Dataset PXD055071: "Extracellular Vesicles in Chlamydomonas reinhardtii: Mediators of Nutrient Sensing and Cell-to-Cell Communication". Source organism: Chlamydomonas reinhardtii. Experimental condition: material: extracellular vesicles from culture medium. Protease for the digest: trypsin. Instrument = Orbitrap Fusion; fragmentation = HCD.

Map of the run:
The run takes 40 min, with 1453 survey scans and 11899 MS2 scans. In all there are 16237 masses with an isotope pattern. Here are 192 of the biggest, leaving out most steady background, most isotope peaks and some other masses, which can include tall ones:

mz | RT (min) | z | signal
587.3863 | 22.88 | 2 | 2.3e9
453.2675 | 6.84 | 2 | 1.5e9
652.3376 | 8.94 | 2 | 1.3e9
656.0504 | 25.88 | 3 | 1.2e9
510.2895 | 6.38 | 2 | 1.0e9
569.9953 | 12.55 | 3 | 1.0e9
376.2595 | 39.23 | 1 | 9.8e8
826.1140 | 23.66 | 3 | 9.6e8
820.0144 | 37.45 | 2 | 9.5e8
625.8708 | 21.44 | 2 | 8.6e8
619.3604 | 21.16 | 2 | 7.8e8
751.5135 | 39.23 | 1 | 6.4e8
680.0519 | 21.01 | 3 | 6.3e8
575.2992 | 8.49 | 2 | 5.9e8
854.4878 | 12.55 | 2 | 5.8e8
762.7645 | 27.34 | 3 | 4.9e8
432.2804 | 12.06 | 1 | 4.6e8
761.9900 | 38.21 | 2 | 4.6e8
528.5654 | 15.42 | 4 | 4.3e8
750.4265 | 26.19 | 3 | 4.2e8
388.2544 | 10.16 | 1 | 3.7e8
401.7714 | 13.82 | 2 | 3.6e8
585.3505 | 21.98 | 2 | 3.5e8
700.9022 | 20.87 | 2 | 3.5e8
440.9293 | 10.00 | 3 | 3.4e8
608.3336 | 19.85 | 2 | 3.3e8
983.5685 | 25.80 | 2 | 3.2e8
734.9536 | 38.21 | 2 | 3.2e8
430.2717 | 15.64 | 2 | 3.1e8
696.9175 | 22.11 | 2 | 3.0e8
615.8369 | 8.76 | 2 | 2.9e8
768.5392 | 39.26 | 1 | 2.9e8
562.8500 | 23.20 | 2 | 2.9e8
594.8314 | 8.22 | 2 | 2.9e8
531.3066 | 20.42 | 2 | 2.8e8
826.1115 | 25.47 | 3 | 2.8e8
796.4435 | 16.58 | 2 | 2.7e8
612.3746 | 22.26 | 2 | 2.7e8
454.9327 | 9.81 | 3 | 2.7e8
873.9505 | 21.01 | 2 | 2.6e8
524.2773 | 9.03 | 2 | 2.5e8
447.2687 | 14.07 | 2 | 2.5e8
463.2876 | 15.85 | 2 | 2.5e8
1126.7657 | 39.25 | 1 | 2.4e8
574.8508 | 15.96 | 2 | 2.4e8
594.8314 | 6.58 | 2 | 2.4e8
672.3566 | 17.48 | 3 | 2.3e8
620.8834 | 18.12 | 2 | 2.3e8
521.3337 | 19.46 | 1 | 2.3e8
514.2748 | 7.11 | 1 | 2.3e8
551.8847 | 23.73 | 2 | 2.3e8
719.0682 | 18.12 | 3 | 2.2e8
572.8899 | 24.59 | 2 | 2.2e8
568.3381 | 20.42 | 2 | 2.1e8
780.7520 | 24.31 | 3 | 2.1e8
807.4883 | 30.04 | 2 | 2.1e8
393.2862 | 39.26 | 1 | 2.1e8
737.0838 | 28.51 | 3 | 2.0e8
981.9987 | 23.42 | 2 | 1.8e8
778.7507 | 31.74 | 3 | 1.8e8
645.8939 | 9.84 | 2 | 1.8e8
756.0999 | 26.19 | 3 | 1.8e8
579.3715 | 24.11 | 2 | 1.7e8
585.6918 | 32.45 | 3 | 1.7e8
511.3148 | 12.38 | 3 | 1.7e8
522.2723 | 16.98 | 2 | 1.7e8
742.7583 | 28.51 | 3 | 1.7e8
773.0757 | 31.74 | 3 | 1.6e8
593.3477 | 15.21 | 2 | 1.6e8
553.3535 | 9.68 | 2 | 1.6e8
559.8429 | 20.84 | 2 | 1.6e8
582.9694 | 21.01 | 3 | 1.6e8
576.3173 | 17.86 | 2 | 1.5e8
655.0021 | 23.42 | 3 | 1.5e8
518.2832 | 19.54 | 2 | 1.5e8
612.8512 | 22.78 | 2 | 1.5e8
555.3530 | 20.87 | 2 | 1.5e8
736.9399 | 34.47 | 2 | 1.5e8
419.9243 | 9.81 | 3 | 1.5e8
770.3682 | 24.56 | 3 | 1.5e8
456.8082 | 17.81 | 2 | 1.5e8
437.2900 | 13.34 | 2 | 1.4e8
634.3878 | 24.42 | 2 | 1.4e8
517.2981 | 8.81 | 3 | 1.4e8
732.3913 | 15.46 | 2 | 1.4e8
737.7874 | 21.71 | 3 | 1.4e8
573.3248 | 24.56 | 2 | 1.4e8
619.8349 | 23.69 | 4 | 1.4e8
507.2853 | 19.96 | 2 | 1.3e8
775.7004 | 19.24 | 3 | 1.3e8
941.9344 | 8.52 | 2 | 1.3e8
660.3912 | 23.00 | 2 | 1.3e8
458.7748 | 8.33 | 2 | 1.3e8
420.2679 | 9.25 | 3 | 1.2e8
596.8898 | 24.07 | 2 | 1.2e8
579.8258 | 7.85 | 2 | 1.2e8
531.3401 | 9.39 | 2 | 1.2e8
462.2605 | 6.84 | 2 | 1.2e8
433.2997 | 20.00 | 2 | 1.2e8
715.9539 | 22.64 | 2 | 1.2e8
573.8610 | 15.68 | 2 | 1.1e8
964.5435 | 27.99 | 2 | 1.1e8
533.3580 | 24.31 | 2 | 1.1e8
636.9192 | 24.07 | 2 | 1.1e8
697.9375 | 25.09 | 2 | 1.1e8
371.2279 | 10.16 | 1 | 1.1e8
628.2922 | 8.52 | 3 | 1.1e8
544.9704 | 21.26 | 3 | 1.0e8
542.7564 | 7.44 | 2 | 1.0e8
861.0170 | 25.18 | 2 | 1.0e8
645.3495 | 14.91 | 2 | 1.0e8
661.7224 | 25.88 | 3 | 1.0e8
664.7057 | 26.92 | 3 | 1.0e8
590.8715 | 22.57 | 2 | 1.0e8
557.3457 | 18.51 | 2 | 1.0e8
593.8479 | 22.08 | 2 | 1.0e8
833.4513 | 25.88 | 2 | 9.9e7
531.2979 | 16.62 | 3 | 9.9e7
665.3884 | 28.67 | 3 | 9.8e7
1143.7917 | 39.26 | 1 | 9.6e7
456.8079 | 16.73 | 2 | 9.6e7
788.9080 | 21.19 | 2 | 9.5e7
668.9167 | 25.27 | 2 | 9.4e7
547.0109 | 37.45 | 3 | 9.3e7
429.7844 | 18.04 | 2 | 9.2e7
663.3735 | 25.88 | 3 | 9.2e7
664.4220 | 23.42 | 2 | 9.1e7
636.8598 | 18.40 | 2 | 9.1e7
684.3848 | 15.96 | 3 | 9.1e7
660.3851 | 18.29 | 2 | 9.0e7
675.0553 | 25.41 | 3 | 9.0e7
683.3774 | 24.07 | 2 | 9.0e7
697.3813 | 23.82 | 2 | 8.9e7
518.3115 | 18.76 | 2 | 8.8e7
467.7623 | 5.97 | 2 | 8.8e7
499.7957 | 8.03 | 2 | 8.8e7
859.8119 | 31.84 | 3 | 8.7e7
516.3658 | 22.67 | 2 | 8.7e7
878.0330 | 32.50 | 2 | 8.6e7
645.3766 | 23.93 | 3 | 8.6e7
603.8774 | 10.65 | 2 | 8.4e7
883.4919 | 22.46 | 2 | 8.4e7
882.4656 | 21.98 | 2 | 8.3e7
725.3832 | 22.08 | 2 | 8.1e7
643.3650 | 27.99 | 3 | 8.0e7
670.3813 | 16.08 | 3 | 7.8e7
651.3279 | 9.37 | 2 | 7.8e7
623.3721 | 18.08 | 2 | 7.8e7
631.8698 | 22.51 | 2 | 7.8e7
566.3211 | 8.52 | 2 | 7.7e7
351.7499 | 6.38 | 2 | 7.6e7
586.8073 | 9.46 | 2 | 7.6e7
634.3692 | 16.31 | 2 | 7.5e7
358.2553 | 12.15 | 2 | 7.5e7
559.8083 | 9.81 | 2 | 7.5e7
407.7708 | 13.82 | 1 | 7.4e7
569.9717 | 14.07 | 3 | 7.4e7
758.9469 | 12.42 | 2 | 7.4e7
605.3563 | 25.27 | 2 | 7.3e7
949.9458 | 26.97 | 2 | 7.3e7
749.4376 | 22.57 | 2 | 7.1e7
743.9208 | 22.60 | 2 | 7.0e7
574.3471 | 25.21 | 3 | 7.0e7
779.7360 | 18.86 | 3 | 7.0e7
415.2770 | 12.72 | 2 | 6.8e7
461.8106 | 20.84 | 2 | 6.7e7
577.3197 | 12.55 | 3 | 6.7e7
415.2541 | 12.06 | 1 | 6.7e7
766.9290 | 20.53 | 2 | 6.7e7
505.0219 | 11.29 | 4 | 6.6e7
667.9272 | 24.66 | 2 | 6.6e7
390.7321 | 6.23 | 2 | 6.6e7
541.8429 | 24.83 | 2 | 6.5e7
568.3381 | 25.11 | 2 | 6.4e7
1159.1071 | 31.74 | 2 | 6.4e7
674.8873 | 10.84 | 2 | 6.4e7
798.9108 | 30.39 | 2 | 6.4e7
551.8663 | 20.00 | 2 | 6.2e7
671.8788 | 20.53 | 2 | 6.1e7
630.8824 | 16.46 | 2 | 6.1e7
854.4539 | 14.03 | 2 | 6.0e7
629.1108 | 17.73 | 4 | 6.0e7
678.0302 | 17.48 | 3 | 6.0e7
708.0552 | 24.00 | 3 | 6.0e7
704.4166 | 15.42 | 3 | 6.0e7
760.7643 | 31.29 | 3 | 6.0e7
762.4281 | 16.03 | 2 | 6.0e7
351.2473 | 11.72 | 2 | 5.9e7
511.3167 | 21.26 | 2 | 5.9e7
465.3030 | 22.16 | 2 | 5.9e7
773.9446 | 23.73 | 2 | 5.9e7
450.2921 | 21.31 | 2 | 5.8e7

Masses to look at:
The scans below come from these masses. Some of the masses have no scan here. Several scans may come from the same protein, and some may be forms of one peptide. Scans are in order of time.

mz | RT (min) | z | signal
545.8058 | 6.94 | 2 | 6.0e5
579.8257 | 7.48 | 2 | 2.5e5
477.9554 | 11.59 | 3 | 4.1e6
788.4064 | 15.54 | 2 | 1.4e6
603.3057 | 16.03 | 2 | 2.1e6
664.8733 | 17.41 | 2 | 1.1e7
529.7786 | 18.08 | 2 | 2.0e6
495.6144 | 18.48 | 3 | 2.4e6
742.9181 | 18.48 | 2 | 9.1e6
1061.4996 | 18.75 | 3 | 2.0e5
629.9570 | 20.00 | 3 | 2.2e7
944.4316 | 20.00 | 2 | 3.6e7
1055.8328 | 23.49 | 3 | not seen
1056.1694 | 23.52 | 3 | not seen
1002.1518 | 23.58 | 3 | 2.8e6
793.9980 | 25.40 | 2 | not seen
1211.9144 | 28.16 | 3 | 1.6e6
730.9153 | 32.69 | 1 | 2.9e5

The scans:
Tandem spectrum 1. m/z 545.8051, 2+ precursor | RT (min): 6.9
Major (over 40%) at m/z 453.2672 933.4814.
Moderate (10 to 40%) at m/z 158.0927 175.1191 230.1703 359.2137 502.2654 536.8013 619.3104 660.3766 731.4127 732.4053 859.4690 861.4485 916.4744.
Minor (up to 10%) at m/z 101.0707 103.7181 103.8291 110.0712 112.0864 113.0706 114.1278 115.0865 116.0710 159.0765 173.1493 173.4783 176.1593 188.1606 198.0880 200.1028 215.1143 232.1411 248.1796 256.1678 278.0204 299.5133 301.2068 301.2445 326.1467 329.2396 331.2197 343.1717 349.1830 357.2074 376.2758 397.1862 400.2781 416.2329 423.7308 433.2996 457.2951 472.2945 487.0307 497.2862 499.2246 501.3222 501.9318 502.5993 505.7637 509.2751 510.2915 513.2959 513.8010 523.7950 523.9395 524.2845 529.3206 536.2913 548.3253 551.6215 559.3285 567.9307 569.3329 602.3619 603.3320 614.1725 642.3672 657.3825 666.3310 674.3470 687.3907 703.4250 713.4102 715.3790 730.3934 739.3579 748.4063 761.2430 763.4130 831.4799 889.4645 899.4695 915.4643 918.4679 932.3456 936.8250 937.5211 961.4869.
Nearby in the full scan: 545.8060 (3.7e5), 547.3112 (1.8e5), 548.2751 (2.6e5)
ID: [TMT6plex]-EISTAQGR, probability 99%
Protein: Alpha-glucan water dikinase phosphohistidine-like domain-containing protein (CHLRE_08g363874v5, A0A2K3DGQ5)
Assigned peaks: 101.0707 immonium Q; 112.0864 immonium R-NH3; 158.0927 y1-NH3; 175.1191 y1; 215.1143 y2-NH3; 230.1703 tag ion; 232.1411 y2; 331.2197 a1; 343.1717 y3-NH3; 359.2137 b1; 472.2945 b2; 536.8013 prec-H2O^2+; 559.3285 b3; 619.3104 y6; 642.3672 b4-H2O; 660.3766 b4; 713.4102 b5-H2O; 715.3790 y7-NH3; 731.4127 b5; 732.4053 y7; 831.4799 a6; 859.4690 b6; 899.4695 b7-NH3

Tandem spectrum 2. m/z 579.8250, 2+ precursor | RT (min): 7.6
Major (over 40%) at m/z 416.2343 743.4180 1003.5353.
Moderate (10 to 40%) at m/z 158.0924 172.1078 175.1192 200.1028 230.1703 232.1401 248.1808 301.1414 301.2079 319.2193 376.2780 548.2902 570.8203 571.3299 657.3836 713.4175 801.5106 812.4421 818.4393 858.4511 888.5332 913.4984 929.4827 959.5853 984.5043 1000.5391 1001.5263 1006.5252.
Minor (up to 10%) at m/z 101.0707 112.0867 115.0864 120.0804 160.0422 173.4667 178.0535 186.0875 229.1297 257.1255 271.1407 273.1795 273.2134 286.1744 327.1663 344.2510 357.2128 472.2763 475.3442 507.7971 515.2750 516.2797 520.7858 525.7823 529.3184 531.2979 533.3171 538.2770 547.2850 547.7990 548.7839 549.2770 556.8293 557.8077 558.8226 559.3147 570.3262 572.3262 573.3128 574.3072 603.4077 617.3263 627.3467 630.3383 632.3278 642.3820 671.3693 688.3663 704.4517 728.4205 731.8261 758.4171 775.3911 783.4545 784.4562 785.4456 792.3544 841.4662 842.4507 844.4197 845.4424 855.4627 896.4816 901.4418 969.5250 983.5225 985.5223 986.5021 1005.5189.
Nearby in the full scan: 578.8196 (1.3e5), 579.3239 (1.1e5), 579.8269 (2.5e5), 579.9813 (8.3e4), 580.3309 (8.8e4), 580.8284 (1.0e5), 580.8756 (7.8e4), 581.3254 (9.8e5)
ID: [TMT6plex]-ADIQAGQAR, probability 99%
Protein: Polycystin cation channel PKD1/PKD2 domain-containing protein (CHLRE_17g715300v5, A0A2K3CPX6)
Assigned peaks: 101.0707 immonium Q; 112.0867 immonium R-NH3; 158.0924 y1-NH3; 175.1192 y1; 229.1297 y2-NH3; 230.1703 tag ion; 257.1255 internal QAG; 273.2134 a1; 301.2079 b1; 416.2343 b2; 529.3184 b3; 570.8203 prec-H2O^2+; 630.3383 y6; 657.3836 b4; 728.4205 b5; 743.4180 y7; 785.4456 b6; 858.4511 y8; 896.4816 b7-NH3; 913.4984 b7

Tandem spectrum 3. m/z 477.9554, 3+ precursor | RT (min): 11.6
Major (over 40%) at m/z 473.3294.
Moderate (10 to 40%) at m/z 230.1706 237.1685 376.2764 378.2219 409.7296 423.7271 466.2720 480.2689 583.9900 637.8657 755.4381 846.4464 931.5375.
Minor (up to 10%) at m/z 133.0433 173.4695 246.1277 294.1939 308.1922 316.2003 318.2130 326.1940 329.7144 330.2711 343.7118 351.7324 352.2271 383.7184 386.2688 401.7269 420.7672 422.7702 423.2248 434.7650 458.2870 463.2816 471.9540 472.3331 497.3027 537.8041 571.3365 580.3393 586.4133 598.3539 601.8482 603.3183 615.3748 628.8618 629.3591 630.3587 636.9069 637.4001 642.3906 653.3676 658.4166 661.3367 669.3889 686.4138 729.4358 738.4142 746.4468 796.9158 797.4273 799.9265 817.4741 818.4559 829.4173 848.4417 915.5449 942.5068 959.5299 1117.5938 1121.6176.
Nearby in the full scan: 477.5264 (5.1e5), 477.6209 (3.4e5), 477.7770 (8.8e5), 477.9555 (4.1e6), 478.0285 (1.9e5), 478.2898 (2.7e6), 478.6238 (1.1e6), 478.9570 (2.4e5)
ID: [TMT6plex]-RGATAC[Carbamidomethyl]LPK[TMT6plex], probability 99%
Protein: SRCR domain-containing protein (CHLRE_02g099350v5, A0A2K3E279)
Assigned peaks: 133.0433 immonium C(cam); 230.1706 tag ion; 237.1685 y2^2+; 308.1922 b4^2+; 343.7118 b5^2+; 376.2764 y1; 386.2688 b1; 423.7271 b6^2+; 471.9540 prec-H2O^3+; 473.3294 y2; 480.2689 b7^2+; 497.3027 b3-NH3; 586.4133 y3; 598.3539 b4-NH3; 615.3748 b4; 658.4166 a5; 669.3889 b5-NH3; 686.4138 b5; 746.4468 y4; 817.4741 y5; 818.4559 a6; 829.4173 b6-NH3; 846.4464 b6; 931.5375 a7; 942.5068 b7-NH3; 959.5299 b7

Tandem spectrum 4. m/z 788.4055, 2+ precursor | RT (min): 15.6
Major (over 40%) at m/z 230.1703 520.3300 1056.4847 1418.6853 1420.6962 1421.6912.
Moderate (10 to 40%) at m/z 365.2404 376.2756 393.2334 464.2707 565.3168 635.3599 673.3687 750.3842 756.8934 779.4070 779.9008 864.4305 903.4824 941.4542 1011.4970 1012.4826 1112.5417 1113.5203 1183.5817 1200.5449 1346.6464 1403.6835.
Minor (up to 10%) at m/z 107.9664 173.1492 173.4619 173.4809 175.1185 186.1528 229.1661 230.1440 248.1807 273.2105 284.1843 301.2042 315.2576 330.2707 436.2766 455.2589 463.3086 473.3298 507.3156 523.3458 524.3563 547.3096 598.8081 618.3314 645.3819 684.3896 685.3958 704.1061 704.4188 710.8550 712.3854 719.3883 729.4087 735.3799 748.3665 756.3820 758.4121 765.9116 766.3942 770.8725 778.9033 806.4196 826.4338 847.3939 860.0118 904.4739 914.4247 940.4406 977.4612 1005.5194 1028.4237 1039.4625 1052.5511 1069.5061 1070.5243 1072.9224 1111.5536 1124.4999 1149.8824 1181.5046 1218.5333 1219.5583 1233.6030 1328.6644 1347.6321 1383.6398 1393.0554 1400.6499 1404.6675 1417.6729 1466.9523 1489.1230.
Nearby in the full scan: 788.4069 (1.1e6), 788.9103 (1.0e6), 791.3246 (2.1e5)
ID: [TMT6plex]-YATFNDDGSK[TMT6plex], probability 99%
Protein: Ion transport domain-containing protein (CHLRE_02g112200v5, A0A2K3E314)
Assigned peaks: 230.1703 tag ion; 365.2404 a1; 376.2756 y1; 393.2334 b1; 436.2766 a2; 463.3086 y2; 464.2707 b2; 520.3300 y3; 547.3096 b3-H2O; 565.3168 b3; 618.3314 y4-NH3; 635.3599 y4; 684.3896 a4; 712.3854 b4; 750.3842 y5; 779.4070 prec-H2O^2+; 779.9008 prec-NH3^2+; 826.4338 b5; 847.3939 y6-NH3; 864.4305 y6; 941.4542 b6; 1011.4970 y7; 1039.4625 b7-NH3; 1056.4847 b7; 1112.5417 y8; 1113.5203 b8; 1183.5817 y9; 1200.5449 b9

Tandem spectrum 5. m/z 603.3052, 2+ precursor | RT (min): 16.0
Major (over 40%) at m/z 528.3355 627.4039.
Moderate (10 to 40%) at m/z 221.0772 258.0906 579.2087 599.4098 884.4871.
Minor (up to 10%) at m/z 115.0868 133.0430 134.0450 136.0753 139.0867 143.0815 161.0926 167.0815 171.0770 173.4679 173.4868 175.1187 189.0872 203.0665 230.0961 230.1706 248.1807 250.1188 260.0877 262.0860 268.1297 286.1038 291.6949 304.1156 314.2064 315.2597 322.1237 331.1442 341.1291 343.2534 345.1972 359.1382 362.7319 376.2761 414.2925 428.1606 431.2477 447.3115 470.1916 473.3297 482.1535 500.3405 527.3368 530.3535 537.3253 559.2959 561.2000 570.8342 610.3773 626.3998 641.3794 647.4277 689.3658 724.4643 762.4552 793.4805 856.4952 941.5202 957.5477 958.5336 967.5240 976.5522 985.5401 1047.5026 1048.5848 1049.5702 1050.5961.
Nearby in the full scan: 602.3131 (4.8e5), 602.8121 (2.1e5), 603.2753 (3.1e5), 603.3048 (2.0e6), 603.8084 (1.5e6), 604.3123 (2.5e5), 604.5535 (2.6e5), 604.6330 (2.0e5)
ID: [TMT6plex]-LANVPC[Carbamidomethyl]TSD, probability 99%
Protein: Polycystin cation channel PKD1/PKD2 domain-containing protein (CHLRE_17g715300v5, A0A2K3CPX6)
Assigned peaks: 133.0430 immonium C(cam); 134.0450 y1; 161.0926 internal TS-CO; 171.0770 internal TS-H2O; 189.0872 internal TS; 203.0665 y2-H2O; 221.0772 y2; 230.0961 internal PC[Carbamidomethyl]-CO; 230.1706 tag ion; 258.0906 internal PC[Carbamidomethyl]; 262.0860 internal C[Carbamidomethyl]T; 304.1156 y3-H2O; 315.2597 a1; 322.1237 y3; 341.1291 internal PC[Carbamidomethyl]T-H2O; 343.2534 b1; 359.1382 internal PC[Carbamidomethyl]T; 414.2925 b2; 482.1535 y4; 500.3405 a3; 528.3355 b3; 561.2000 y5-H2O; 579.2087 y5; 599.4098 a4; 610.3773 b4-NH3; 627.4039 b4; 856.4952 a6; 884.4871 b6; 967.5240 b7-H2O; 985.5401 b7

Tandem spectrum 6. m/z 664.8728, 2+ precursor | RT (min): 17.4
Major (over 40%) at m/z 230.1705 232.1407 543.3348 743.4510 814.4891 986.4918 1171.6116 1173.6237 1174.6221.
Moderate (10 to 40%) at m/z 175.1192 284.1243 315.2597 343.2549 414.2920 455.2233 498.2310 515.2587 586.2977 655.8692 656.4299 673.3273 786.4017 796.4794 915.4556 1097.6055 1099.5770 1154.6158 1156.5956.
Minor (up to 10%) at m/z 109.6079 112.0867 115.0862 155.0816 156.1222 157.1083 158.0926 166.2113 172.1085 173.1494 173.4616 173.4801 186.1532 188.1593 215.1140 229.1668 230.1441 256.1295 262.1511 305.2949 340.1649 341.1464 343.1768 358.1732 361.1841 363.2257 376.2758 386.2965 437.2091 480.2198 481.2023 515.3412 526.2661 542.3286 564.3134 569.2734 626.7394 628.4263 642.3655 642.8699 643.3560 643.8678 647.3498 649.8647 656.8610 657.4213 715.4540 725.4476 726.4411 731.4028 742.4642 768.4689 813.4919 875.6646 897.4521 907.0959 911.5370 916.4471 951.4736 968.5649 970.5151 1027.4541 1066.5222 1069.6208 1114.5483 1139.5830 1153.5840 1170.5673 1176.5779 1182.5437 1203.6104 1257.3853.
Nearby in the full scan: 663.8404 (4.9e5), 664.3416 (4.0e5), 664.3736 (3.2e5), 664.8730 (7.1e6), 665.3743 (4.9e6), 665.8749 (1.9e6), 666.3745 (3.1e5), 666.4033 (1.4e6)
ID: [TMT6plex]-LAEISAPGEGR, probability 99%
Protein: SRCR domain-containing protein (CHLRE_02g099350v5, A0A2K3E279)
Assigned peaks: 112.0867 immonium R-NH3; 155.0816 internal PG; 157.1083 y1-H2O; 158.0926 y1-NH3; 175.1192 y1; 215.1140 y2-NH3; 230.1705 tag ion; 232.1407 y2; 256.1295 internal SAP; 284.1243 internal PGE; 315.2597 a1; 341.1464 internal PGEG; 343.1768 y3-H2O; 343.2549 b1; 361.1841 y3; 386.2965 a2; 414.2920 b2; 498.2310 y5-NH3; 515.2587 y5; 515.3412 a3; 543.3348 b3; 569.2734 y6-NH3; 586.2977 y6; 655.8692 prec-H2O^2+; 673.3273 y7; 715.4540 a5; 725.4476 b5-H2O; 743.4510 b5; 796.4794 b6-H2O; 814.4891 b6; 897.4521 y9-H2O; 911.5370 b7; 915.4556 y9; 968.5649 b8; 986.4918 y10; 1097.6055 b9

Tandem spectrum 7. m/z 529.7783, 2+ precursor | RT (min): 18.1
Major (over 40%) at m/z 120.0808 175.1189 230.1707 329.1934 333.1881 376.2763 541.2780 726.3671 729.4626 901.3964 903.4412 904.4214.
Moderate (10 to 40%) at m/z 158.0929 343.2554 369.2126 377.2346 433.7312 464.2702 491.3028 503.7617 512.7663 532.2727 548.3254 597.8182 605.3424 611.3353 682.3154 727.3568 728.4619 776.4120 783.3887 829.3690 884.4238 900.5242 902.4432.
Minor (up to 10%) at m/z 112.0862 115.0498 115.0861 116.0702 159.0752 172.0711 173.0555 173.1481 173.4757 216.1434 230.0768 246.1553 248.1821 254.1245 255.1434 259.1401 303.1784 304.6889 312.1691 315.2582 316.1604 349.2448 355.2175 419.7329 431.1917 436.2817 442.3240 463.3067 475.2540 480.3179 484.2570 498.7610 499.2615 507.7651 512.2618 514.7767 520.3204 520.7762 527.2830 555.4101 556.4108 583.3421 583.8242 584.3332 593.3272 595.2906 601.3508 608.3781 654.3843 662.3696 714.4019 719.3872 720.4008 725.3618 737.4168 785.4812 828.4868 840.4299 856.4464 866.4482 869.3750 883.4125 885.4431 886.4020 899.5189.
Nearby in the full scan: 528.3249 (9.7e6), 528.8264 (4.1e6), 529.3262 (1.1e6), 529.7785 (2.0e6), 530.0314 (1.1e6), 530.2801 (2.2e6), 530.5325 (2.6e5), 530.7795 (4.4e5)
ID: [TMT6plex]-FSFDGTR, probability 98%
Protein: Ion transport domain-containing protein (CHLRE_02g112200v5, A0A2K3E314)
Assigned peaks: 112.0862 immonium R-NH3; 120.0808 immonium F; 158.0929 y1-NH3; 175.1189 y1; 230.1707 tag ion; 259.1401 y2-NH3; 316.1604 y3-NH3; 333.1881 y3; 349.2448 a1; 377.2346 b1; 431.1917 y4-NH3; 464.2702 b2; 520.7762 prec-H2O^2+; 583.3421 a3; 593.3272 b3-H2O; 595.2906 y5; 611.3353 b3; 682.3154 y6; 726.3671 b4; 783.3887 b5

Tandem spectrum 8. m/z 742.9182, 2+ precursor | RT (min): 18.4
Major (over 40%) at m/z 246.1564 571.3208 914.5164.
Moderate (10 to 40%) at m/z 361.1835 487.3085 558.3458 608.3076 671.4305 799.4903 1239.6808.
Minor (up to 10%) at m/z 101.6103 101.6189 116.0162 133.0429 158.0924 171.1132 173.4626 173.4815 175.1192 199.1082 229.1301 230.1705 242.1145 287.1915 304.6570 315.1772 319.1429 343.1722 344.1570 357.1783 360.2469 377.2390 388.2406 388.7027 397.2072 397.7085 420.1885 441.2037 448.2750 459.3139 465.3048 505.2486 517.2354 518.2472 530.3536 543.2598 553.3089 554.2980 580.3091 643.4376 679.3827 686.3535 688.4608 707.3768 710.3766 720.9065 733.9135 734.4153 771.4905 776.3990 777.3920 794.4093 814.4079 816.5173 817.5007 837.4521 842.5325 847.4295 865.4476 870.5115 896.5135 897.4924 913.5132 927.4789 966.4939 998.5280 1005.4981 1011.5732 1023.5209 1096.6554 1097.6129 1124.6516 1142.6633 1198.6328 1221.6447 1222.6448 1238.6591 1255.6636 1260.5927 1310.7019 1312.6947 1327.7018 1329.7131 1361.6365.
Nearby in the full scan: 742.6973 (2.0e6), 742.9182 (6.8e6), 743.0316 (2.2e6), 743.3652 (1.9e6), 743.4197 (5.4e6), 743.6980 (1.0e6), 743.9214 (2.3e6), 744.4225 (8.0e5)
ID: [TMT6plex]-GTVALQDPIN[Deamidated]AR, probability 99%
Protein: Polycystin cation channel PKD1/PKD2 domain-containing protein (CHLRE_17g715300v5, A0A2K3CPX6)
Assigned peaks: 158.0924 y1-NH3; 171.1132 internal VA; 175.1192 y1; 229.1301 y2-NH3; 230.1705 tag ion; 246.1564 y2; 287.1915 b1; 343.1722 y3-H2O; 344.1570 y3-NH3; 357.1783 internal LQD; 360.2469 a2; 361.1835 y3; 388.2406 b2; 397.2072 internal PIN[Deamidated]A; 459.3139 a3; 487.3085 b3; 530.3536 a4; 554.2980 y5-NH3; 558.3458 b4; 571.3208 y5; 643.4376 a5; 671.4305 b5; 686.3535 y6; 733.9135 prec-H2O^2+; 734.4153 prec-H2O^2+ isotope; 771.4905 a6; 799.4903 b6; 814.4079 y7; 896.5135 b7-H2O; 897.4924 b7-NH3; 914.5164 b7; 998.5280 y9; 1011.5732 b8; 1096.6554 a9; 1124.6516 b9; 1222.6448 b10-NH3; 1239.6808 b10

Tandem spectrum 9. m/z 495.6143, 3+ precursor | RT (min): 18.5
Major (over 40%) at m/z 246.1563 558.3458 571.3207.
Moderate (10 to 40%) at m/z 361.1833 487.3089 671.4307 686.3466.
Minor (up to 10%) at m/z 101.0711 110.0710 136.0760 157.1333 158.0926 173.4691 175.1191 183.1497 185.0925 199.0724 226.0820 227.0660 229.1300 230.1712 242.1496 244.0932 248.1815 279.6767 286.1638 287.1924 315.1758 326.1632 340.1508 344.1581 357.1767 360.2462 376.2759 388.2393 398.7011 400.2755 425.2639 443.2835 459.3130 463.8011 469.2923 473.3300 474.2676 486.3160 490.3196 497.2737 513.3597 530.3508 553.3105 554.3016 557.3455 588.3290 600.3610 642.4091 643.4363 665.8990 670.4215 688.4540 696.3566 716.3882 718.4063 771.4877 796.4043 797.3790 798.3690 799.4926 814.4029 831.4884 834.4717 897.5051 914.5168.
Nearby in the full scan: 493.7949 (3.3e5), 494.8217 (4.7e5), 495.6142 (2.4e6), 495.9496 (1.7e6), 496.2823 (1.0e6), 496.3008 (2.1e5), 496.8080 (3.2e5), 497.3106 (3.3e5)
Same neutral mass as scan 8, at another charge and at about the same time. Shared peaks include that scan's b6, b7, y1, y2, y3, y5, y6 and y7.
ID: [TMT6plex]-GTVALQDPIN[Deamidated]AR, probability 99%
Protein: Polycystin cation channel PKD1/PKD2 domain-containing protein (CHLRE_17g715300v5, A0A2K3CPX6)
Assigned peaks: 101.0711 immonium Q; 158.0926 y1-NH3; 175.1191 y1; 229.1300 y2-NH3; 230.1712 tag ion; 242.1496 internal LQ; 244.0932 internal QD; 246.1563 y2; 286.1638 y5^2+; 287.1924 b1; 344.1581 y3-NH3; 357.1767 internal LQD; 360.2462 a2; 361.1833 y3; 388.2393 b2; 398.7011 y7-H2O^2+; 459.3130 a3; 474.2676 y4; 487.3089 b3; 530.3508 a4; 558.3458 b4; 571.3207 y5; 643.4363 a5; 671.4307 b5; 686.3466 y6; 797.3790 y7-NH3; 799.4926 b6; 814.4029 y7; 914.5168 b7

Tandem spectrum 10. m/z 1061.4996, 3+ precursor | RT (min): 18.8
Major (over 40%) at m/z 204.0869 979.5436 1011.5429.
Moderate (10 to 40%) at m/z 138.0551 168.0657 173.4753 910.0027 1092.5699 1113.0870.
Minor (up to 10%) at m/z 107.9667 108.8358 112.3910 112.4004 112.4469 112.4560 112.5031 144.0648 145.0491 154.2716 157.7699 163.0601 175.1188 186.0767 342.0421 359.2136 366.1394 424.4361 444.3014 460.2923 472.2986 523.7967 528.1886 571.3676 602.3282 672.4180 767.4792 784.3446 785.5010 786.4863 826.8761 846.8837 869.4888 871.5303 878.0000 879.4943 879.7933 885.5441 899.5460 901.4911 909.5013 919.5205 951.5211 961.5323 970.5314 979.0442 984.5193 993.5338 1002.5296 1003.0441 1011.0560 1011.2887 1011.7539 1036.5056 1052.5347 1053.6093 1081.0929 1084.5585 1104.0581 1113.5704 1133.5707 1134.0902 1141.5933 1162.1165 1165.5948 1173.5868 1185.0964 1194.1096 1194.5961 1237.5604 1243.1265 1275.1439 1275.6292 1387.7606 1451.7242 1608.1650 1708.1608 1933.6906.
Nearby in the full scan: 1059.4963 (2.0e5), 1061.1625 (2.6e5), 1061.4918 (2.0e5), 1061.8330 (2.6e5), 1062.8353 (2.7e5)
ID: [TMT6plex]-ELVTINM[Oxidation]AN[Glycan:HexNAc2Hex5Fuc1]QTALR via the M+1 peak, probability 90%
Protein: Polycystin cation channel PKD1/PKD2 domain-containing protein (CHLRE_17g715300v5, A0A2K3CPX6)
Assigned peaks: 138.0551 HexNAc fragment oxonium; 144.0648 HexNAc fragment oxonium; 168.0657 HexNAc-2H2O oxonium; 175.1188 y1; 186.0767 HexNAc-H2O oxonium; 204.0869 HexNAc oxonium; 359.2136 b1; 366.1394 HexHexNAc oxonium; 444.3014 a2; 460.2923 y4; 472.2986 b2; 528.1886 Hex2HexNAc oxonium; 571.3676 b3; 672.4180 b4; 767.4792 b5-H2O; 785.5010 b5; 899.5460 b6; 910.0027 Y0^2+; 1011.5429 Y1^2+; 1084.5585 Y1+Fuc^2+; 1113.0870 Y2^2+; 1194.1096 Y3^2+; 1275.1439 Y4^2+

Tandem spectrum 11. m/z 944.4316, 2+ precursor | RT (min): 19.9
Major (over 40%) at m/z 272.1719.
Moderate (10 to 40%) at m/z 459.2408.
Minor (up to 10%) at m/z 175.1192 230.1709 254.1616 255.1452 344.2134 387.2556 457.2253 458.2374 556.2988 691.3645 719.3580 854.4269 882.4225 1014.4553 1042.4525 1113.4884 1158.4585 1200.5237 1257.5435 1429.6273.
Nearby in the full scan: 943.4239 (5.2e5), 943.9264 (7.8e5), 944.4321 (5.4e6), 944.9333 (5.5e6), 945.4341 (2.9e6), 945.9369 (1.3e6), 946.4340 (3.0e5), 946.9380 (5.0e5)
ID: [TMT6plex]-NDPYYC[Carbamidomethyl]ASGPFDPR, probability 99%
Protein: Polycystin cation channel PKD1/PKD2 domain-containing protein (CHLRE_17g715300v5, A0A2K3CPX6)
Assigned peaks: 175.1192 y1; 230.1709 tag ion; 254.1616 y2-H2O; 255.1452 y2-NH3; 272.1719 y2; 344.2134 b1; 459.2408 b2; 556.2988 b3; 691.3645 a4; 719.3580 b4; 854.4269 a5; 882.4225 b5; 1014.4553 a6; 1042.4525 b6; 1113.4884 b7; 1200.5237 b8; 1257.5435 b9; 1429.6273 y12

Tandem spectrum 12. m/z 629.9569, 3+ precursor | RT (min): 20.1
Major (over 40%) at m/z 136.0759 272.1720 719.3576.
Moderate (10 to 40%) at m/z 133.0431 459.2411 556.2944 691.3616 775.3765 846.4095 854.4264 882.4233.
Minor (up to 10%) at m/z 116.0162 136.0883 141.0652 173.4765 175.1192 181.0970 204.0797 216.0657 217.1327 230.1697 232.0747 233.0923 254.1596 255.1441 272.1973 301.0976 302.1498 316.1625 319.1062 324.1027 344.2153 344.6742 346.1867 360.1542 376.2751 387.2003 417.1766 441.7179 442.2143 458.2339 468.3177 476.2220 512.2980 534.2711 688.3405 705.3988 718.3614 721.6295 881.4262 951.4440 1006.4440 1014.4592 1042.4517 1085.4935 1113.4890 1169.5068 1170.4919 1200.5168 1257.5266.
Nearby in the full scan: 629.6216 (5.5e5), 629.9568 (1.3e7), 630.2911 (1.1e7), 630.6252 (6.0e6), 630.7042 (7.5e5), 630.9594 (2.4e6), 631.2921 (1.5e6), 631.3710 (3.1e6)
The same neutral mass as scan 11, at another charge and at about the same time. Shared peaks include that scan's b4, b5, b6, b7, b8, b9, y1 and y2.
ID: [TMT6plex]-NDPYYC[Carbamidomethyl]ASGPFDPR, probability 99%
Protein: Polycystin cation channel PKD1/PKD2 domain-containing protein (CHLRE_17g715300v5, A0A2K3CPX6)
Assigned peaks: 133.0431 immonium C(cam); 136.0759 immonium Y; 175.1192 y1; 204.0797 internal C[Carbamidomethyl]A-CO; 230.1697 tag ion; 232.0747 internal C[Carbamidomethyl]A; 254.1596 y2-H2O; 255.1441 y2-NH3; 272.1720 y2; 301.0976 internal C[Carbamidomethyl]AS-H2O; 302.1498 internal GPF; 316.1625 y5^2+; 319.1062 internal C[Carbamidomethyl]AS; 324.1027 internal YC[Carbamidomethyl]; 344.2153 b1; 344.6742 y6^2+; 360.1542 internal PFD; 387.2003 y3; 417.1766 internal GPFD; 442.2143 b2-NH3; 459.2411 b2; 534.2711 y4; 556.2944 b3; 688.3405 y6; 691.3616 a4; 719.3576 b4; 775.3765 y7; 846.4095 y8; 854.4264 a5; 882.4233 b5; 1006.4440 y9; 1014.4592 a6; 1042.4517 b6; 1085.4935 a7; 1113.4890 b7; 1169.5068 y10; 1200.5168 b8; 1257.5266 b9

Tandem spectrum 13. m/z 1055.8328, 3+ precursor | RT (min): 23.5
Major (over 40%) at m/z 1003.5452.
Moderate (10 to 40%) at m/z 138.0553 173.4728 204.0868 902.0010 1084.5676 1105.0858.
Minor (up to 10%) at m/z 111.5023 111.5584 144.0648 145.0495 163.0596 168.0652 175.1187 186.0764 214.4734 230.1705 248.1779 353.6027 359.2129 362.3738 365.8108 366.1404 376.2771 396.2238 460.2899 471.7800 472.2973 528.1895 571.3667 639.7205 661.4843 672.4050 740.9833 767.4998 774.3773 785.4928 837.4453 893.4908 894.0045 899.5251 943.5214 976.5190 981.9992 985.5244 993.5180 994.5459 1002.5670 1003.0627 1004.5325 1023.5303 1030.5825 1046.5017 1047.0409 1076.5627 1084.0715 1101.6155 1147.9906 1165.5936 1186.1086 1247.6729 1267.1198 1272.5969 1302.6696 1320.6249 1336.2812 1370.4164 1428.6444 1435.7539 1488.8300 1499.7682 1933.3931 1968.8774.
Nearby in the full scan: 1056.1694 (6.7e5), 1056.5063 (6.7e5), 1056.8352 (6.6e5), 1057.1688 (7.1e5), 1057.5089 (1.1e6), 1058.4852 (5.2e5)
ID: [TMT6plex]-ELVTINMAN[Glycan:HexNAc2Hex5Fuc1]QTALR, probability 90%
Protein: Polycystin cation channel PKD1/PKD2 domain-containing protein (CHLRE_17g715300v5, A0A2K3CPX6)
Assigned peaks: 138.0553 HexNAc fragment oxonium; 144.0648 HexNAc fragment oxonium; 168.0652 HexNAc-2H2O oxonium; 175.1187 y1; 186.0764 HexNAc-H2O oxonium; 204.0868 HexNAc oxonium; 230.1705 tag ion; 359.2129 b1; 366.1404 HexHexNAc oxonium; 460.2899 y4; 472.2973 b2; 528.1895 Hex2HexNAc oxonium; 571.3667 b3; 672.4050 b4; 767.4998 b5-H2O; 785.4928 b5; 899.5251 b6; 902.0010 Y0^2+; 1003.5452 Y1^2+; 1030.5825 b7; 1076.5627 Y1+Fuc^2+; 1101.6155 b8; 1105.0858 Y2^2+; 1186.1086 Y3^2+; 1267.1198 Y4^2+

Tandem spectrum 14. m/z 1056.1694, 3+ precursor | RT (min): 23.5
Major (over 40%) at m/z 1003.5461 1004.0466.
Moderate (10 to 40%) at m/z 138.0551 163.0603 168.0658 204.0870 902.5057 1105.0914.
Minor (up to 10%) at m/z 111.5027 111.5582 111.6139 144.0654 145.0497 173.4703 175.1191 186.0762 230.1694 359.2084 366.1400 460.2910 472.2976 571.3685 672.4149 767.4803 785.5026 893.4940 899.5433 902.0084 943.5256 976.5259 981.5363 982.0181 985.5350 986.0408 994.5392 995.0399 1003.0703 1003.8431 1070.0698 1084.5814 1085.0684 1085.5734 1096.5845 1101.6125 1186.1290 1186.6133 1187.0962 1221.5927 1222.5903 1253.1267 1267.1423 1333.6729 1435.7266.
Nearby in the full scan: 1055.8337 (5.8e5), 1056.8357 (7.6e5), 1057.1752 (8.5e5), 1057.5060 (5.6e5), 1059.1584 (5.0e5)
ID: [TMT6plex]-ELVTINMANQTALR, glycosylated (about 1362 Da of glycan, composition uncertain), taking the precursor as the M+1 isotope peak, probability 90%
Protein: Polycystin cation channel PKD1/PKD2 domain-containing protein (CHLRE_17g715300v5, A0A2K3CPX6)
Assigned peaks: 138.0551 HexNAc fragment oxonium; 144.0654 HexNAc fragment oxonium; 168.0658 HexNAc-2H2O oxonium; 175.1191 y1; 186.0762 HexNAc-H2O oxonium; 204.0870 HexNAc oxonium; 230.1694 tag ion; 359.2084 b1; 366.1400 HexHexNAc oxonium; 460.2910 y4; 472.2976 b2; 571.3685 b3; 672.4149 b4; 767.4803 b5-H2O; 785.5026 b5; 899.5433 b6; 902.0084 Y0^2+; 902.5057 Y0^2+ isotope; 1003.5461 Y1^2+; 1004.0466 Y1^2+ isotope; 1084.5814 b8-NH3; 1101.6125 b8; 1105.0914 Y2^2+; 1186.1290 Y3^2+; 1267.1423 Y4^2+

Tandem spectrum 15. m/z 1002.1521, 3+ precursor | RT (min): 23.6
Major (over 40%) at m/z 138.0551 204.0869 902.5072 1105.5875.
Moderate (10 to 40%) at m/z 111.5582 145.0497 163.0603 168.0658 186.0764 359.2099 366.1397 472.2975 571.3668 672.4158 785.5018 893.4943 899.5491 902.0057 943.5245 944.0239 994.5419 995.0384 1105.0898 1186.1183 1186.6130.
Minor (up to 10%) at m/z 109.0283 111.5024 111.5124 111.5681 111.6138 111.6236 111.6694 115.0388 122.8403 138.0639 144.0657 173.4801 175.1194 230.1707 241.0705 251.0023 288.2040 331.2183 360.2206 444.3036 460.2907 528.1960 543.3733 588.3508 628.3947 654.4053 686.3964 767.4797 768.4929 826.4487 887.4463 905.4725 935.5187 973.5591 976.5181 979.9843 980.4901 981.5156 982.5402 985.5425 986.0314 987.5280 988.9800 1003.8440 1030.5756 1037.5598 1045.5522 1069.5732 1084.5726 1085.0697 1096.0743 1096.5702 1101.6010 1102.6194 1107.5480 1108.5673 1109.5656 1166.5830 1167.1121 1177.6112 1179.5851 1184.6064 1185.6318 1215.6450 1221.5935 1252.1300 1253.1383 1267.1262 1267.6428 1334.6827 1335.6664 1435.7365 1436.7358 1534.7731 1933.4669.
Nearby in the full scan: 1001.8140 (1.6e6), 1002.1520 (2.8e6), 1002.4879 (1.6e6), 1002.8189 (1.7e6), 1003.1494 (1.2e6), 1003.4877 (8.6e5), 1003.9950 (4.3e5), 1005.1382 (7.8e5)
ID: [TMT6plex]-ELVTINMANQTALR, glycosylated (about 1200 Da of glycan, composition uncertain), taking the precursor as the M+1 isotope peak, probability 90%
Protein: Polycystin cation channel PKD1/PKD2 domain-containing protein (CHLRE_17g715300v5, A0A2K3CPX6)
Assigned peaks: 138.0551 HexNAc fragment oxonium; 144.0657 HexNAc fragment oxonium; 168.0658 HexNAc-2H2O oxonium; 175.1194 y1; 186.0764 HexNAc-H2O oxonium; 204.0869 HexNAc oxonium; 230.1707 tag ion; 288.2040 y2; 331.2183 a1; 359.2099 b1; 366.1397 HexHexNAc oxonium; 444.3036 a2; 460.2907 y4; 472.2975 b2; 528.1960 Hex2HexNAc oxonium; 543.3733 a3; 571.3668 b3; 588.3508 y5; 654.4053 b4-H2O; 672.4158 b4; 767.4797 b5-H2O; 785.5018 b5; 887.4463 y8-NH3; 899.5491 b6; 902.0057 Y0^2+; 902.5072 Y0^2+ isotope; 1030.5756 b7; 1084.5726 b8-NH3; 1101.6010 b8; 1105.0898 Y2^2+; 1105.5875 Y2^2+ isotope; 1186.1183 Y3^2+; 1186.6130 Y3^2+ isotope; 1215.6450 b9; 1267.1262 Y4^2+

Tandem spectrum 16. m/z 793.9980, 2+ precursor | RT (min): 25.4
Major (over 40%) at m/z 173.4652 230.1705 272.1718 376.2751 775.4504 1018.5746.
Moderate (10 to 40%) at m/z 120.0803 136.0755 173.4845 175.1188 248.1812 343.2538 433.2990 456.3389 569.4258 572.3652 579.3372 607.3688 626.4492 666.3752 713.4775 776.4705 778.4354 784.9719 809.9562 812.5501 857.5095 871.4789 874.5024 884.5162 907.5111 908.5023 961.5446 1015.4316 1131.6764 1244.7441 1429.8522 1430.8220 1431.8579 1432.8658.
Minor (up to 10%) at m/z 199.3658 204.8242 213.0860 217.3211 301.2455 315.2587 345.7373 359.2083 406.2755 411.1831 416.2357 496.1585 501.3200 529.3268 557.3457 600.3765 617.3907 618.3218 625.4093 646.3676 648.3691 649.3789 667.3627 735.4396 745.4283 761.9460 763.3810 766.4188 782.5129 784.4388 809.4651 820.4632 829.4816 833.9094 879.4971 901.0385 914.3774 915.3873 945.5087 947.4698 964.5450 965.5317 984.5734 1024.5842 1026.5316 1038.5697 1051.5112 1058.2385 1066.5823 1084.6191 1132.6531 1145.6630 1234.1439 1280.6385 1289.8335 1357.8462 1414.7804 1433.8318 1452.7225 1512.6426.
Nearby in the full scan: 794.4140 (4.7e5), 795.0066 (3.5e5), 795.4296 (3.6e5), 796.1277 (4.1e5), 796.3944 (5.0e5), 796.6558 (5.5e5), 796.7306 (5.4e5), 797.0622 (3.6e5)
ID: [TMT6plex]-LIIGSVPASSGK[TMT6plex], probability 99%
Protein: Ion transport domain-containing protein (CHLRE_02g112200v5, A0A2K3E314)
Assigned peaks: 230.1705 tag ion; 315.2587 a1; 343.2538 b1; 376.2751 y1; 433.2990 y2; 456.3389 b2; 569.4258 b3; 607.3688 y4; 626.4492 b4; 713.4775 b5; 775.4504 y6; 812.5501 b6; 857.5095 y7-NH3; 874.5024 y7; 961.5446 y8; 1018.5746 y9; 1131.6764 y10; 1244.7441 y11

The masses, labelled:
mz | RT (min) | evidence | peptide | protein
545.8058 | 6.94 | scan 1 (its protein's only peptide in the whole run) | [TMT6plex]-EISTAQGR | Alpha-glucan water dikinase phosphohistidine-like domain-containing protein (A0A2K3DGQ5) (rests on one peptide)
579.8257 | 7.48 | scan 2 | [TMT6plex]-ADIQAGQAR | Polycystin cation channel PKD1/PKD2 domain-containing protein (A0A2K3CPX6)
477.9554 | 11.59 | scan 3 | [TMT6plex]-RGATAC[Carbamidomethyl]LPK[TMT6plex] | SRCR domain-containing protein (A0A2K3E279)
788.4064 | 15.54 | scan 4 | [TMT6plex]-YATFNDDGSK[TMT6plex] | Ion transport domain-containing protein (A0A2K3E314)
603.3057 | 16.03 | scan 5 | [TMT6plex]-LANVPC[Carbamidomethyl]TSD | Polycystin cation channel PKD1/PKD2 domain-containing protein (A0A2K3CPX6)
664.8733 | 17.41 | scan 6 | [TMT6plex]-LAEISAPGEGR | SRCR domain-containing protein (A0A2K3E279)
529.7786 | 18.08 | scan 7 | [TMT6plex]-FSFDGTR | Ion transport domain-containing protein (A0A2K3E314)
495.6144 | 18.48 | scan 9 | [TMT6plex]-GTVALQDPIN[Deamidated]AR | Polycystin cation channel PKD1/PKD2 domain-containing protein (A0A2K3CPX6)
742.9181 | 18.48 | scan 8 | [TMT6plex]-GTVALQDPIN[Deamidated]AR | Polycystin cation channel PKD1/PKD2 domain-containing protein (A0A2K3CPX6)
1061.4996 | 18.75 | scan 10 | [TMT6plex]-ELVTINM[Oxidation]AN[Glycan:HexNAc2Hex5Fuc1]QTALR via the M+1 peak | Polycystin cation channel PKD1/PKD2 domain-containing protein (A0A2K3CPX6)
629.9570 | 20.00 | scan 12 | [TMT6plex]-NDPYYC[Carbamidomethyl]ASGPFDPR | Polycystin cation channel PKD1/PKD2 domain-containing protein (A0A2K3CPX6)
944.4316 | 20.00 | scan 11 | [TMT6plex]-NDPYYC[Carbamidomethyl]ASGPFDPR | Polycystin cation channel PKD1/PKD2 domain-containing protein (A0A2K3CPX6)
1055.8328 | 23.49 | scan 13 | [TMT6plex]-ELVTINMAN[Glycan:HexNAc2Hex5Fuc1]QTALR | Polycystin cation channel PKD1/PKD2 domain-containing protein (A0A2K3CPX6)
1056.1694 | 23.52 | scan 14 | [TMT6plex]-ELVTINMANQTALR with an N-glycan of about 1362 Da, composition not settled, taking the precursor as the M+1 isotope peak | Polycystin cation channel PKD1/PKD2 domain-containing protein (A0A2K3CPX6)
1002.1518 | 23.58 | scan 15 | [TMT6plex]-ELVTINMANQTALR carrying about 1200 Da of N-glycan of unsettled composition, taking the precursor as the M+1 isotope peak | Polycystin cation channel PKD1/PKD2 domain-containing protein (A0A2K3CPX6)
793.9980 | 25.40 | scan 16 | [TMT6plex]-LIIGSVPASSGK[TMT6plex] | Ion transport domain-containing protein (A0A2K3E314)
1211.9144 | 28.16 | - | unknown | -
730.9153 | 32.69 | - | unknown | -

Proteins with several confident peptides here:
- Scans 2, 5, 8, 9, 10, 11, 12, 13, 14 and 15: 5 peptides of Polycystin cation channel PKD1/PKD2 domain-containing protein (CHLRE_17g715300v5, A0A2K3CPX6). These scans cover residues 367-380, 412-425, 495-506, 830-838 and 926-934 of its 1644 residues.
- Scans 3 and 6: 2 peptides of SRCR domain-containing protein (CHLRE_02g099350v5, A0A2K3E279). These scans cover residues 70-80 and 188-196 of its 1350 residues.
- Scans 4, 7 and 16: 3 peptides of Ion transport domain-containing protein (CHLRE_02g112200v5, A0A2K3E314). These scans cover residues 213-222, 1064-1070 and 1241-1252 of its 2986 residues.